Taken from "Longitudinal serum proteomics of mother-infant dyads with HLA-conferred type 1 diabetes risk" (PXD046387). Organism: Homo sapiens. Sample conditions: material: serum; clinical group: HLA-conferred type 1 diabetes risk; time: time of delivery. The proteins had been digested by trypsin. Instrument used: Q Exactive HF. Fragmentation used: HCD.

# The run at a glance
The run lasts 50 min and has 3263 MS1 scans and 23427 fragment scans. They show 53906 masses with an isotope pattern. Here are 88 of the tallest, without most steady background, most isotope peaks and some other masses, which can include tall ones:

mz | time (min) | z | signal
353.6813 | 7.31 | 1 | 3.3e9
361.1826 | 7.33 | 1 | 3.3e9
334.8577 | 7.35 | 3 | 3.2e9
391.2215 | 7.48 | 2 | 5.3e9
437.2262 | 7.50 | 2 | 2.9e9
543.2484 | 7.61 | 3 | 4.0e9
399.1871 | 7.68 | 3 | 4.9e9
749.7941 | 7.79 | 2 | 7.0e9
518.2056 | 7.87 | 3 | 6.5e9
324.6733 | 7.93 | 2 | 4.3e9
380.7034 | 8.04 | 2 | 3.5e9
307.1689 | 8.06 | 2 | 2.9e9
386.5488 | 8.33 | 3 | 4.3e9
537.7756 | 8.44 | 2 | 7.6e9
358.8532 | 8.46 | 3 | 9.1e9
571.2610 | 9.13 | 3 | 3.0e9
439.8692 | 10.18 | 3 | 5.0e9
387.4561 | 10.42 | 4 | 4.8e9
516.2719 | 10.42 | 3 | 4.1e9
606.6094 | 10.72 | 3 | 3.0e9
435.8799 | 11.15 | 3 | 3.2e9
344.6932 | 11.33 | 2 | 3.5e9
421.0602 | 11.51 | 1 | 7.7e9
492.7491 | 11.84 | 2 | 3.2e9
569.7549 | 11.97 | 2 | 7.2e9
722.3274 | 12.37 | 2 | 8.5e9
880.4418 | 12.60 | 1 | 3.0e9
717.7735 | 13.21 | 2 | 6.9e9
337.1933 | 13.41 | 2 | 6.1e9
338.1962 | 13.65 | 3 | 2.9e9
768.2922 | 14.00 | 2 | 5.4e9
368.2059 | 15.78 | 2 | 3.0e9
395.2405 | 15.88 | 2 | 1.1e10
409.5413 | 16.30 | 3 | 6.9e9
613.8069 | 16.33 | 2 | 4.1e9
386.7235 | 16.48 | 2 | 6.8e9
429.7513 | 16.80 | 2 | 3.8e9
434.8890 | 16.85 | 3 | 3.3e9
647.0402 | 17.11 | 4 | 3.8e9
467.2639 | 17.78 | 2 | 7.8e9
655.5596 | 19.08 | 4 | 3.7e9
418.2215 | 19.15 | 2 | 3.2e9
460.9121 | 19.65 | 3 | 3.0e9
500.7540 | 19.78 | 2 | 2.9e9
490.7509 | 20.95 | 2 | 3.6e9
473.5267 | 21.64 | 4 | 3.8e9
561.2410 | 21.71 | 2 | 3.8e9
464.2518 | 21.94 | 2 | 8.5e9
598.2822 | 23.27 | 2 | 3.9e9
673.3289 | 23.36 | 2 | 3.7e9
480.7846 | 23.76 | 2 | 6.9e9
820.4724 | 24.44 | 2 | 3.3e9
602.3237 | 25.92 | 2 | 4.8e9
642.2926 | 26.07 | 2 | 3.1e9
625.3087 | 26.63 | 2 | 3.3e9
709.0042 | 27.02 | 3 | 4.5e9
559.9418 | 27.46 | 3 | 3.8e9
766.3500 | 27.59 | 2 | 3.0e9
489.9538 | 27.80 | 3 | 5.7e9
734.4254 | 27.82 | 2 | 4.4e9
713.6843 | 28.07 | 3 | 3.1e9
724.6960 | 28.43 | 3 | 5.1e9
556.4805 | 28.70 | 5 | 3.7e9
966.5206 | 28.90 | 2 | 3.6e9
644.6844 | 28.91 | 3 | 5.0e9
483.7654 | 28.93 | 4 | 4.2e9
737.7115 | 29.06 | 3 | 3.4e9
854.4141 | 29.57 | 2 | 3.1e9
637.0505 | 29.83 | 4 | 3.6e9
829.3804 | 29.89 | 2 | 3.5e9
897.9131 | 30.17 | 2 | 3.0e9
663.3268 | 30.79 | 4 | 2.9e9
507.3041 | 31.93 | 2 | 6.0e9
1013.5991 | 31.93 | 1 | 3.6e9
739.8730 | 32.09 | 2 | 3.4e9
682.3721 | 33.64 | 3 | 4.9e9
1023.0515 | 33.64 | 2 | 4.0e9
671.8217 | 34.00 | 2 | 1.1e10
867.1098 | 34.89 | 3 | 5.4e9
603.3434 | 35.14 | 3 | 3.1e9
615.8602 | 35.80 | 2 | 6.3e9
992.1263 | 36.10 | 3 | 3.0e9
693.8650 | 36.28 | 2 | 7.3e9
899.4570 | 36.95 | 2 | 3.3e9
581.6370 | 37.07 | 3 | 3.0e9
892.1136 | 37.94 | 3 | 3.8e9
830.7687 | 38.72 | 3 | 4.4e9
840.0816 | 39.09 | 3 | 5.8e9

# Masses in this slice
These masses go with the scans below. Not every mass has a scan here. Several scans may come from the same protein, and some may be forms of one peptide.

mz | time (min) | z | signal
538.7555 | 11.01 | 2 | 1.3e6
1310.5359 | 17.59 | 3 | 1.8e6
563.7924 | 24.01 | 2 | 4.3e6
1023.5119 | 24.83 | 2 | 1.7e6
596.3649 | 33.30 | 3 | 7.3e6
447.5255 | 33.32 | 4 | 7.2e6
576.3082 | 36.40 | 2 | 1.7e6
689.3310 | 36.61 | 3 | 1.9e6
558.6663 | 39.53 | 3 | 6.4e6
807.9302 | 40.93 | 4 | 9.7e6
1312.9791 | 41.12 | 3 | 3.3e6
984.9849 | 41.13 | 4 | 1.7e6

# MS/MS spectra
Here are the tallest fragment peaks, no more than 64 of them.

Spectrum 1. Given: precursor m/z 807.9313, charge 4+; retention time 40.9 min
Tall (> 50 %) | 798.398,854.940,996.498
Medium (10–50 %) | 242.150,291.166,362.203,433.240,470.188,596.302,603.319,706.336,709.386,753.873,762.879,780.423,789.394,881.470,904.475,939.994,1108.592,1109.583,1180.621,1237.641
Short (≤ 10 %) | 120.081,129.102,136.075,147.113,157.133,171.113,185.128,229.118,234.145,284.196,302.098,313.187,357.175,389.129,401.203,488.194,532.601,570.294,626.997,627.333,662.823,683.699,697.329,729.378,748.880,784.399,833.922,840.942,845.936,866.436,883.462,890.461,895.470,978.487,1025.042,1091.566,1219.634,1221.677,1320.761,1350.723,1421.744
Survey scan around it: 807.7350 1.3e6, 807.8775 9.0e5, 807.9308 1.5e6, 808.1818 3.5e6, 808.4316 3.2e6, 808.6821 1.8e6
Ions assigned: 147.11: y(1) +K, 234.15: y(2) +S, 291.17: y(3) +G, 362.20: y(4) +A, 433.24: y(5) +A, 596.30: y(6) +Y, 709.39: y(7) +L, 780.42: y(8) +A, 881.47: y(9) +T, 996.50: y(10) +D, 1109.58: y(11) +L, 1180.62: y(12) +A, 1237.64: y(13) +G, 1350.72: y(14) +L, 302.10: b(3) +N(+0.98)GE, 389.13: b(4) +S, 488.19: b(5) +V, 729.38: b(7) +KL, 866.44: b(8) +H, 662.82: b(12)²⁺, 706.34: b(13)²⁺ +S, 762.88: b(14)²⁺ +L, 798.40: b(15)²⁺ +A, 532.60: b(15)³⁺, 854.94: b(16)²⁺ +L, 570.29: b(16)³⁺, 904.48: b(17)²⁺ +V, 603.32: b(17)³⁺, 939.99: b(18)²⁺ +A, 627.00: b(18)³⁺, 1025.04: b(20)²⁺ +LG, 683.70: b(20)³⁺, 129.10: y(1)-H2O, 978.49: y(10)-H2O, 1091.57: y(11)-H2O, 1219.63: y(13)-H2O, 470.19: b(5)-H2O, 697.33: b(13)-H2O²⁺, 753.87: b(14)-H2O²⁺, 789.39: b(15)-H2O²⁺, 845.94: b(16)-H2O²⁺, 895.47: b(17)-H2O²⁺, 1108.59: b(22)-NH3²⁺, 157.13: int LA-CO, 171.11: int VA, 185.13: int LA, 229.12: int LD, 242.15: int ALG, 284.20: int ALV, 313.19: int ALGA, 357.18: int GALD, 401.20: int ALDT, 136.08: immonium Y, 627.33: b(18)³⁺ iso1
Candidate: N(+0.98)GESVKLHLETDSLALVALGALDTALYAAGSK [95%]
Protein: Complement C4-B (C4B, P0C0L5) (or a close relative)

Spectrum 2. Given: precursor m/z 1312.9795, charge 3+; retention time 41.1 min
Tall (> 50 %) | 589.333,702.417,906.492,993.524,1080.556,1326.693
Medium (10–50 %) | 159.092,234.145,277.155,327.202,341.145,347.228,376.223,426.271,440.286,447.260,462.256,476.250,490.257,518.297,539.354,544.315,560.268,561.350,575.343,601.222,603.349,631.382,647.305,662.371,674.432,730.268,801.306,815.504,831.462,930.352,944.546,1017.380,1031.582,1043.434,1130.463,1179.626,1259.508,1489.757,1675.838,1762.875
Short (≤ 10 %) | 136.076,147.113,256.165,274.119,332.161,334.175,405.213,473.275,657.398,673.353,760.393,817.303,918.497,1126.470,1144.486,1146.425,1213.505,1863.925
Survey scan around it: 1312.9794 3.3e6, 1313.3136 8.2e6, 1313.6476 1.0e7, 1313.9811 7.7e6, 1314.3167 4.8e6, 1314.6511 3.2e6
Ions assigned: 147.11: y(1) +K, 234.15: y(2) +S, 347.23: y(3) +L, 462.26: y(4) +D, 575.34: y(5) +L, 662.37: y(6) +S, 906.49: y(8) +PF, 993.52: y(9) +S, 1080.56: y(10) +S, 1179.63: y(11) +V, 1326.69: y(12) +F, 1489.76: y(13) +Y, 1675.84: y(14) +W, 1762.88: y(15) +S, 1863.93: y(16) +T, 277.16: b(2) +LY, 376.22: b(3) +V, 447.26: b(4) +A, 518.30: b(5) +A, 589.33: b(6) +A, 702.42: b(7) +I, 815.50: b(8) +I, 944.55: b(9) +E, 1031.58: b(10) +S, 256.17: int AAI, 274.12: int SW, 327.20: int AAAI, 332.16: int SPF, 334.18: int YVA, 341.15: int PGGE, 405.21: int YVAA, 560.27: int PFSLD, 673.35: int PFSLDL, 136.08: immonium Y, 159.09: immonium W
Candidate: LYVAAAIIESPGGEMEEAELTSWYFVSSPFSLDLSK [99%]
Protein: Complement C4-B (C4B, P0C0L5) (or a close relative)

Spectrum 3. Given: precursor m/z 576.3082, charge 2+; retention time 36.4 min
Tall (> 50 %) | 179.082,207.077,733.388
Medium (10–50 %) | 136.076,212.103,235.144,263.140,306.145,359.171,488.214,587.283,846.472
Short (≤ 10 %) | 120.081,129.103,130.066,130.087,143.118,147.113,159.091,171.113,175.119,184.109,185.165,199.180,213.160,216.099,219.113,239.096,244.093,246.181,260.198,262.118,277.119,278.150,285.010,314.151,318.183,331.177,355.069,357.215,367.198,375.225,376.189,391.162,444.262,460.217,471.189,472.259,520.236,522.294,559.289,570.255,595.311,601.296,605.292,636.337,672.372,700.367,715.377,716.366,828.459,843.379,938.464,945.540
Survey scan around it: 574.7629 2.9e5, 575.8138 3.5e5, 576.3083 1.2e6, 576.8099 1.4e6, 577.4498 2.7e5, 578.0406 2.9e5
Ions assigned: 147.11: y(1) +K, 246.18: y(2) +V, 375.23: y(3) +E, 522.29: y(4) +F, 636.34: y(5) +N, 733.39: y(6) +P, 367.20: y(6)²⁺, 846.47: y(7) +L, 945.54: y(8) +V, 207.08: b(1) +(+43.01)-Y, 306.15: b(2) +V, 129.10: y(1)-H2O, 130.09: y(1)-NH3, 357.22: y(3)-H2O, 715.38: y(6)-H2O, 716.37: y(6)-NH3, 828.46: y(7)-H2O, 179.08: a(1), 278.15: a(2), 184.11: int PN-CO, 185.17: int VL-CO, 212.10: int PN, 213.16: int VL, 262.12: int NF, 277.12: int FE, 359.17: int PNF, 376.19: int FEV, 391.16: int NFE, 472.26: int LPNF, 488.21: int PNFE, 587.28: int PNFEV, 120.08: immonium F, 136.08: immonium Y
Candidate: (+43.01)-YVLPNFEVK [90%]
Protein: Complement C4-B (C4B, P0C0L5) (or a close relative)

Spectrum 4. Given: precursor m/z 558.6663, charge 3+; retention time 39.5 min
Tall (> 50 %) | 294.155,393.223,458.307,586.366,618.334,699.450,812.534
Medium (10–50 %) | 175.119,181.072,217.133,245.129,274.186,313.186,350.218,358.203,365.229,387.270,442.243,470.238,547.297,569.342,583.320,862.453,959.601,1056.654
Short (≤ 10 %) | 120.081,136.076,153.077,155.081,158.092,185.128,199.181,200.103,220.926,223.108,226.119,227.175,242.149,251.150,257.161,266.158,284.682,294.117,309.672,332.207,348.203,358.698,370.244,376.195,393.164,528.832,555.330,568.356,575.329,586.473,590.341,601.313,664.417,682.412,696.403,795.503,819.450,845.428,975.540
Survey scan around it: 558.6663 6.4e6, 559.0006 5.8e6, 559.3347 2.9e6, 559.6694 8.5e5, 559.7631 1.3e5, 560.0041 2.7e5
Ions assigned: 175.12: y(1) +R, 274.19: y(2) +V, 387.27: y(3) +L, 458.31: y(4) +A, 586.37: y(5) +Q, 699.45: y(6) +L, 812.53: y(7) +L, 959.60: y(8) +F, 1056.65: y(9) +P, 528.83: y(9)²⁺, 181.07: b(1) +(+43.01)-H, 294.16: b(2) +L, 393.22: b(3) +V, 547.30: b(5) +PG, 618.33: b(6) +A, 309.67: b(6)²⁺, 862.45: b(8) +PF, 975.54: b(9) +L, 158.09: y(1)-NH3, 257.16: y(2)-NH3, 370.24: y(3)-NH3, 569.34: y(5)-NH3, 795.50: y(7)-NH3, 153.08: a(1), 266.16: a(2), 365.23: a(3), 590.34: a(6), 155.08: int PG, 185.13: int AL, 199.18: int LL-CO, 200.10: int QA, 217.13: int PF-CO, 226.12: int PGA, 227.18: int LL, 242.15: int LQ, 245.13: int PF, 313.19: int LQA, 470.24: int PGAPF, 583.32: int PGAPFL, 120.08: immonium F
Candidate: (+43.01)-HLVPGAPFLLQALVR [85%]
Protein: Complement C4-B (C4B, P0C0L5) (or a close relative)

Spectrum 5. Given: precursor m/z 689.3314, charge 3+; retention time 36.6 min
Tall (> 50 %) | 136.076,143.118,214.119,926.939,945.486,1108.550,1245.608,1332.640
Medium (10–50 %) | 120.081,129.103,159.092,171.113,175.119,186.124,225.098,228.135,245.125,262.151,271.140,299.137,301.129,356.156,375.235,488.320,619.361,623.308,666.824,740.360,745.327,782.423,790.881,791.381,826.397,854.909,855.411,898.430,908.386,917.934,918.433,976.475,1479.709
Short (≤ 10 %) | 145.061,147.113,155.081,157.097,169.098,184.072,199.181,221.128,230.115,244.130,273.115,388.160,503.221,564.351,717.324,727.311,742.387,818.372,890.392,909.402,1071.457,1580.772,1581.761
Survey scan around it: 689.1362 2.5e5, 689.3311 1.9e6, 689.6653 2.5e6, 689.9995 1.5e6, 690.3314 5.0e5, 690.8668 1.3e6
Ions assigned: 175.12: y(1) +R, 262.15: y(2) +S, 375.24: y(3) +L, 488.32: y(4) +I, 619.36: y(5) +M, 782.42: y(6) +Y, 945.49: y(7) +Y, 1108.55: y(8) +Y, 1245.61: y(9) +H, 623.31: y(9)²⁺, 1332.64: y(10) +S, 666.82: y(10)²⁺, 1479.71: y(11) +F, 740.36: y(11)²⁺, 790.88: y(12)²⁺ +T, 826.40: y(13)²⁺ +A, 854.91: y(14)²⁺ +G, 898.43: y(15)²⁺ +S, 926.94: y(16)²⁺ +G, 976.48: y(17)²⁺ +V, 214.12: b(2) +(+43.01)-AV, 271.14: b(3) +G, 245.13: y(2)-NH3, 917.93: y(16)-H2O²⁺, 918.43: y(16)-NH3²⁺, 186.12: a(2), 129.10: int VG-CO, 145.06: int GS, 157.10: int VG, 225.10: int SH, 230.12: int GAT, 244.13: int VGS, 301.13: int HY, 388.16: int SHY, 120.08: immonium F, 136.08: immonium Y, 791.38: y(12)²⁺ iso1, 855.41: y(14)²⁺ iso1
Candidate: (+43.01)-AVGSGATFSHYYYMILSR [80%]
Protein: Complement C4-B (C4B, P0C0L5) (or a close relative), if the peptide is right

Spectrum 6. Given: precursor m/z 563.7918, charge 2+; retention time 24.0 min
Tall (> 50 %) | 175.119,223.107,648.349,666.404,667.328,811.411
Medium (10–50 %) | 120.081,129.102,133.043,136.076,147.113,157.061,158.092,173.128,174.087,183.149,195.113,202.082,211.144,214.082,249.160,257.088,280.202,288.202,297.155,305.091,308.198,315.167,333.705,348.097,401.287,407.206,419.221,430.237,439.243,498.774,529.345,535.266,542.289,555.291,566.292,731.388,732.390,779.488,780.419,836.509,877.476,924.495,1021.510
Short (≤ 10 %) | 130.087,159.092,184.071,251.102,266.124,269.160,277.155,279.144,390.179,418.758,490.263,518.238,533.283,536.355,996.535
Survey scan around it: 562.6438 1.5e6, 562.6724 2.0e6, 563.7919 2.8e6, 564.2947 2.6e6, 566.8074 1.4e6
Ions assigned: 175.12: y(1) +R, 288.20: y(2) +L, 401.29: y(3) +L, 529.35: y(4) +Q, 666.40: y(5) +H, 333.71: y(5)²⁺, 779.49: y(6) +L, 836.51: y(7) +G, 418.76: y(7)²⁺, 996.54: y(8) +C(+57.02), 498.77: y(8)²⁺, 348.10: b(3) +(+43.01)-SC(+57.02)G, 158.09: y(1)-NH3, 490.26: y(8)-NH3²⁺, 133.04: immonium C(cam)
Candidate: (+43.01)-SC(+57.02)GLHQLLR [90%]
Protein: Complement C4-B (C4B, P0C0L5) (or a close relative)

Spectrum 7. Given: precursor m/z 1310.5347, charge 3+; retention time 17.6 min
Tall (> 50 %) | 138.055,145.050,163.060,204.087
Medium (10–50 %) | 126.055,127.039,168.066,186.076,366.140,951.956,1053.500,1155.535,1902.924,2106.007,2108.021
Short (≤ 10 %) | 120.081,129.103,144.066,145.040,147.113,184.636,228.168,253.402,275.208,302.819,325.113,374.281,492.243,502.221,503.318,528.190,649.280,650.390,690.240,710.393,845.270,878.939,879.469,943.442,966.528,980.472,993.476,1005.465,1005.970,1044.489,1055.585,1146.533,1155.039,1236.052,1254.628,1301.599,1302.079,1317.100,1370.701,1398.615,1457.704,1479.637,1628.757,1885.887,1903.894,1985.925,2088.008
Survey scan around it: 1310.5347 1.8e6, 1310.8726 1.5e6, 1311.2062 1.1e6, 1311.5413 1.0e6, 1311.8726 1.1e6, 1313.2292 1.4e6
Ions assigned: 147.11: y(1) +K, 275.21: y(2) +K, 374.28: y(3) +V, 503.32: y(4) +E, 650.39: y(5) +F, 966.53: y(8) +STQ, 1254.63: y(11) +SNS, 649.28: b(6), 129.10: y(1)-H2O, 502.22: b(5)-H2O, 138.06: ox HexNAc fragment, 144.07: ox HexNAc fragment, 168.07: ox HexNAc-2H2O, 186.08: ox HexNAc-H2O, 204.09: ox HexNAc, 366.14: ox HexHexNAc, 528.19: ox Hex2HexNAc, 951.96: Y0²⁺, 1053.50: Y1²⁺, 1155.04: Y2²⁺, 1236.05: Y3²⁺, 1317.10: Y4²⁺, 1902.92: Y0, 2106.01: Y1, 120.08: immonium F, 1155.54: Y2²⁺ iso1
Candidate: FSDGLESN(+2026.69)SSTQFEVKK [90%]
Protein: Complement C4-B (C4B, P0C0L5) (or a close relative)

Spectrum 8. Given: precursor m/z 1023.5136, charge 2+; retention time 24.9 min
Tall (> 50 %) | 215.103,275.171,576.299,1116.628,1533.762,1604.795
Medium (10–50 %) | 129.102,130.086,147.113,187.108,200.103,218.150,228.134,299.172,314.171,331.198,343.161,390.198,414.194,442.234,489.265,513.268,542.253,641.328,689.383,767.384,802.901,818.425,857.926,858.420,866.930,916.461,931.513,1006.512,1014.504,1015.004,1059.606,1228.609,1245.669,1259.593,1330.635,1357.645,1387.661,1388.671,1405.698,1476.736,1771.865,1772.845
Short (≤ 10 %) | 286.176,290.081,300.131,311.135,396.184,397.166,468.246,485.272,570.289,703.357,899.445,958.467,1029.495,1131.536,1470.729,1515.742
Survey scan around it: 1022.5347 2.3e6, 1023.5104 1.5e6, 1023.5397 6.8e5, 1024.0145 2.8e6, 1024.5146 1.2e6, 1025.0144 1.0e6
Ions assigned: 147.11: y(1) +K, 218.15: y(2) +A, 275.17: y(3) +G, 390.20: y(4) +D, 489.27: y(5) +V, 576.30: y(6) +S, 689.38: y(7) +L, 818.43: y(8) +E, 931.51: y(9) +L, 1059.61: y(10) +K, 1116.63: y(11) +G, 1245.67: y(12) +E, 1405.70: y(13) +C(+57.02), 703.36: y(13)²⁺, 1476.74: y(14) +A, 1533.76: y(15) +G, 767.38: y(15)²⁺, 1604.80: y(16) +A, 802.90: y(16)²⁺, 866.93: y(17)²⁺ +Q, 916.46: y(18)²⁺ +V, 215.10: b(2) +VD, 314.17: b(3) +V, 442.23: b(4) +Q, 513.27: b(5) +A, 570.29: b(6) +G, 641.33: b(7) +A, 1228.61: b(12), 1357.65: b(13) +E, 1470.73: b(14) +L, 1771.87: b(17) +SVD, 129.10: y(1)-H2O, 130.09: y(1)-NH3, 1388.67: y(13)-NH3, 1515.74: y(15)-H2O, 857.93: y(17)-H2O²⁺, 858.42: y(17)-NH3²⁺, 187.11: a(2), 286.18: a(3), 485.27: a(5), 1014.50: precursor-H2O²⁺, 1015.00: precursor-NH3²⁺, 200.10: int QA, 228.13: int VQ, 290.08: int C(+57.02)E, 299.17: int VQA, 343.16: int DVQ
Candidate: VDVQAGAC(+57.02)EGKLELSVDGAK [99%]
Protein: Complement C4-B (C4B, P0C0L5) (or a close relative)

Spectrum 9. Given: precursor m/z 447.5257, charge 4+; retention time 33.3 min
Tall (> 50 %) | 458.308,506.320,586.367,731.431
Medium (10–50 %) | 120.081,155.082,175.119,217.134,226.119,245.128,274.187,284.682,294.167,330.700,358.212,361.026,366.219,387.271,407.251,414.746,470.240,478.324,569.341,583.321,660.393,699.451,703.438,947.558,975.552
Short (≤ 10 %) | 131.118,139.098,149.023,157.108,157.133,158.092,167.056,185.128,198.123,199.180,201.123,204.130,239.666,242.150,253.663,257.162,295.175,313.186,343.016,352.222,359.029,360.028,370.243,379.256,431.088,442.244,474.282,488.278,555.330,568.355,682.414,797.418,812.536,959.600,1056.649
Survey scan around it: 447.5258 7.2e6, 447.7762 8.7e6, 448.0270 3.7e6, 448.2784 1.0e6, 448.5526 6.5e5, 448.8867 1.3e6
Compared with scan 4, this peptide measures about 113.10 Da heavier. Recurring here: scan 4's y(2), y(3), y(4), y(5), y(6), y(7), y(8) and y(9). Shifted by that mass: that scan's b(1) to 294.17 (b(2) here), b(2) to 407.25 (b(3) here), b(3) to 506.32 (b(4) here), b(5) to 660.39 (b(6) here), b(6) to 731.43 (b(7) here).
Ions assigned: 175.12: y(1) +R, 274.19: y(2) +V, 387.27: y(3) +L, 458.31: y(4) +A, 586.37: y(5) +Q, 699.45: y(6) +L, 812.54: y(7) +L, 959.60: y(8) +F, 1056.65: y(9) +P, 294.17: b(2) +RH, 407.25: b(3) +L, 204.13: b(3)²⁺, 506.32: b(4) +V, 253.66: b(4)²⁺, 660.39: b(6) +PG, 330.70: b(6)²⁺, 731.43: b(7) +A, 366.22: b(7)²⁺, 414.75: b(8)²⁺ +P, 975.55: b(9) +F, 488.28: b(9)²⁺, 157.11: y(1)-H2O, 158.09: y(1)-NH3, 257.16: y(2)-NH3, 370.24: y(3)-NH3, 569.34: y(5)-NH3, 379.26: a(3), 478.32: a(4), 703.44: a(7), 947.56: a(9), 155.08: int PG, 157.13: int AL-CO, 185.13: int AL, 217.13: int PF-CO, 226.12: int PGA, 242.15: int LQ, 245.13: int PF, 313.19: int LQA, 358.21: int PFL, 470.24: int PGAPF, 583.32: int PGAPFL, 120.08: immonium F
Candidate: RHLVPGAPFLLQALVR [99%]
Protein: Complement C4-B (C4B, P0C0L5) (or a close relative)

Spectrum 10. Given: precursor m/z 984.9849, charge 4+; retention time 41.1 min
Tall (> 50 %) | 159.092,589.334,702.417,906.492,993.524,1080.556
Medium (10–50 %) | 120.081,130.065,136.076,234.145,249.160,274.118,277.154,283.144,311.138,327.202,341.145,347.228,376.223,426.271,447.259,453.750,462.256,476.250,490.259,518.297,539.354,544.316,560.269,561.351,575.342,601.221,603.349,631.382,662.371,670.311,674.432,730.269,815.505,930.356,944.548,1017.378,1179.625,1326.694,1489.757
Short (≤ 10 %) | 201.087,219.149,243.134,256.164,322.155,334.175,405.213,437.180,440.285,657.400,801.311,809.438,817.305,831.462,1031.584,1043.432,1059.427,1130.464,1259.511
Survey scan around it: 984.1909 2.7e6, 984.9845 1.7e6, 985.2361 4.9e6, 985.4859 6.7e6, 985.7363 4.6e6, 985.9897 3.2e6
The same neutral mass as scan 2, in a different charge state and at about the same time. Shared peaks include that scan's y(5), y(6), y(8), y(9), y(10), y(11), y(12) and y(13).
Ions assigned: 234.15: y(2) +SK, 347.23: y(3) +L, 462.26: y(4) +D, 575.34: y(5) +L, 662.37: y(6) +S, 809.44: y(7) +F, 906.49: y(8) +P, 453.75: y(8)²⁺, 993.52: y(9) +S, 1080.56: y(10) +S, 1179.63: y(11) +V, 1326.69: y(12) +F, 1489.76: y(13) +Y, 277.15: b(2) +LY, 376.22: b(3) +V, 447.26: b(4) +A, 518.30: b(5) +A, 589.33: b(6) +A, 702.42: b(7) +I, 815.51: b(8) +I, 944.55: b(9) +E, 1031.58: b(10) +S, 249.16: a(2), 201.09: int EA, 243.13: int IE, 256.16: int AAI, 274.12: int SW, 283.14: int YF-CO, 311.14: int YF, 327.20: int AAAI, 334.18: int YVA, 341.15: int PGGE, 405.21: int YVAA, 437.18: int SWY, 560.27: int PFSLD, 120.08: immonium F, 136.08: immonium Y, 159.09: immonium W
Candidate: LYVAAAIIESPGGEMEEAELTSWYFVSSPFSLDLSK [99%]
Protein: Complement C4-B (C4B, P0C0L5) (or a close relative)

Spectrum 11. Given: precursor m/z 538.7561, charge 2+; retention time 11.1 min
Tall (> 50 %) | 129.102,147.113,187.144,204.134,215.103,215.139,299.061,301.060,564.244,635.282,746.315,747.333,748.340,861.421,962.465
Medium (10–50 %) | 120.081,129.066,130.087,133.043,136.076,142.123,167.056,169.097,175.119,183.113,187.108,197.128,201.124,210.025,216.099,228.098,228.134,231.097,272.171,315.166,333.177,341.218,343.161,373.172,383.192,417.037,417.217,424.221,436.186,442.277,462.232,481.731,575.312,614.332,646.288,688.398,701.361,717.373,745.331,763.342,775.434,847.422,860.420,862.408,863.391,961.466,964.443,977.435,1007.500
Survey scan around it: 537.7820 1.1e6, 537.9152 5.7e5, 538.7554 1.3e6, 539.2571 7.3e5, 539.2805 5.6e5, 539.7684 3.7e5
Compared with scan 8, this peptide measures about 969.52 Da lighter. Recurring here: that scan's b(2) and y(1). Shifted by that mass: scan 8's y(13) to 436.19 (y(4) here), y(15) to 564.24 (y(6) here), y(16) to 635.28 (y(7) here).
Ions assigned: 147.11: y(1) +K, 204.13: y(2) +G, 333.18: y(3) +E, 436.19: y(4) +C, 564.24: y(6) +GA, 635.28: y(7) +A, 763.34: y(8) +Q, 862.41: y(9) +V, 977.44: y(10) +D, 215.10: b(2) +VD, 129.10: y(1)-H2O, 130.09: y(1)-NH3, 315.17: y(3)-H2O, 745.33: y(8)-H2O, 746.32: y(8)-NH3, 373.17: y(8)-H2O²⁺, 424.22: b(4)-H2O, 187.11: a(2), 343.16: int DVQ
Candidate: VDVQAGACEGK [99%]
Protein: Complement C4-B (C4B, P0C0L5) (or a close relative)

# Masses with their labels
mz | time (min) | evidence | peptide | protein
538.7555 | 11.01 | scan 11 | VDVQAGACEGK | C4B (or a close relative)
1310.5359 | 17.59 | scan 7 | FSDGLESN(+2026.69)SSTQFEVKK | C4B (or a close relative)
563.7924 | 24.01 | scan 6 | (+43.01)-SC(+57.02)GLHQLLR | C4B (or a close relative)
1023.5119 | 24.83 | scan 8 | VDVQAGAC(+57.02)EGKLELSVDGAK | C4B (or a close relative)
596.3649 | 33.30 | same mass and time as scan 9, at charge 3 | RHLVPGAPFLLQALVR | C4B (or a close relative)
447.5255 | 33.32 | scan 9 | RHLVPGAPFLLQALVR | C4B (or a close relative)
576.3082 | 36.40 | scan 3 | (+43.01)-YVLPNFEVK | C4B (or a close relative)
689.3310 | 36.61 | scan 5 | (+43.01)-AVGSGATFSHYYYMILSR (uncertain) | C4B (or a close relative), if the peptide is right
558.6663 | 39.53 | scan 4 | (+43.01)-HLVPGAPFLLQALVR | C4B (or a close relative)
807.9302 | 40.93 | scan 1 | N(+0.98)GESVKLHLETDSLALVALGALDTALYAAGSK | C4B (or a close relative)
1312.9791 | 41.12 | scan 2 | LYVAAAIIESPGGEMEEAELTSWYFVSSPFSLDLSK | C4B (or a close relative)
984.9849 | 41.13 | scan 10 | LYVAAAIIESPGGEMEEAELTSWYFVSSPFSLDLSK | C4B (or a close relative)

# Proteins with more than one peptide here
- Scans 1, 2, 3, 4, 6, 7, 8, 9, 10 and 11: 9 peptides of Complement C4-B (C4B, P0C0L5). These scans cover residues 96-104, 219-244, 338-373, 376-391, 560-579 and 583-614 of its 1744 residues. Each could also come from a close relative. Scan 5 may belong here too.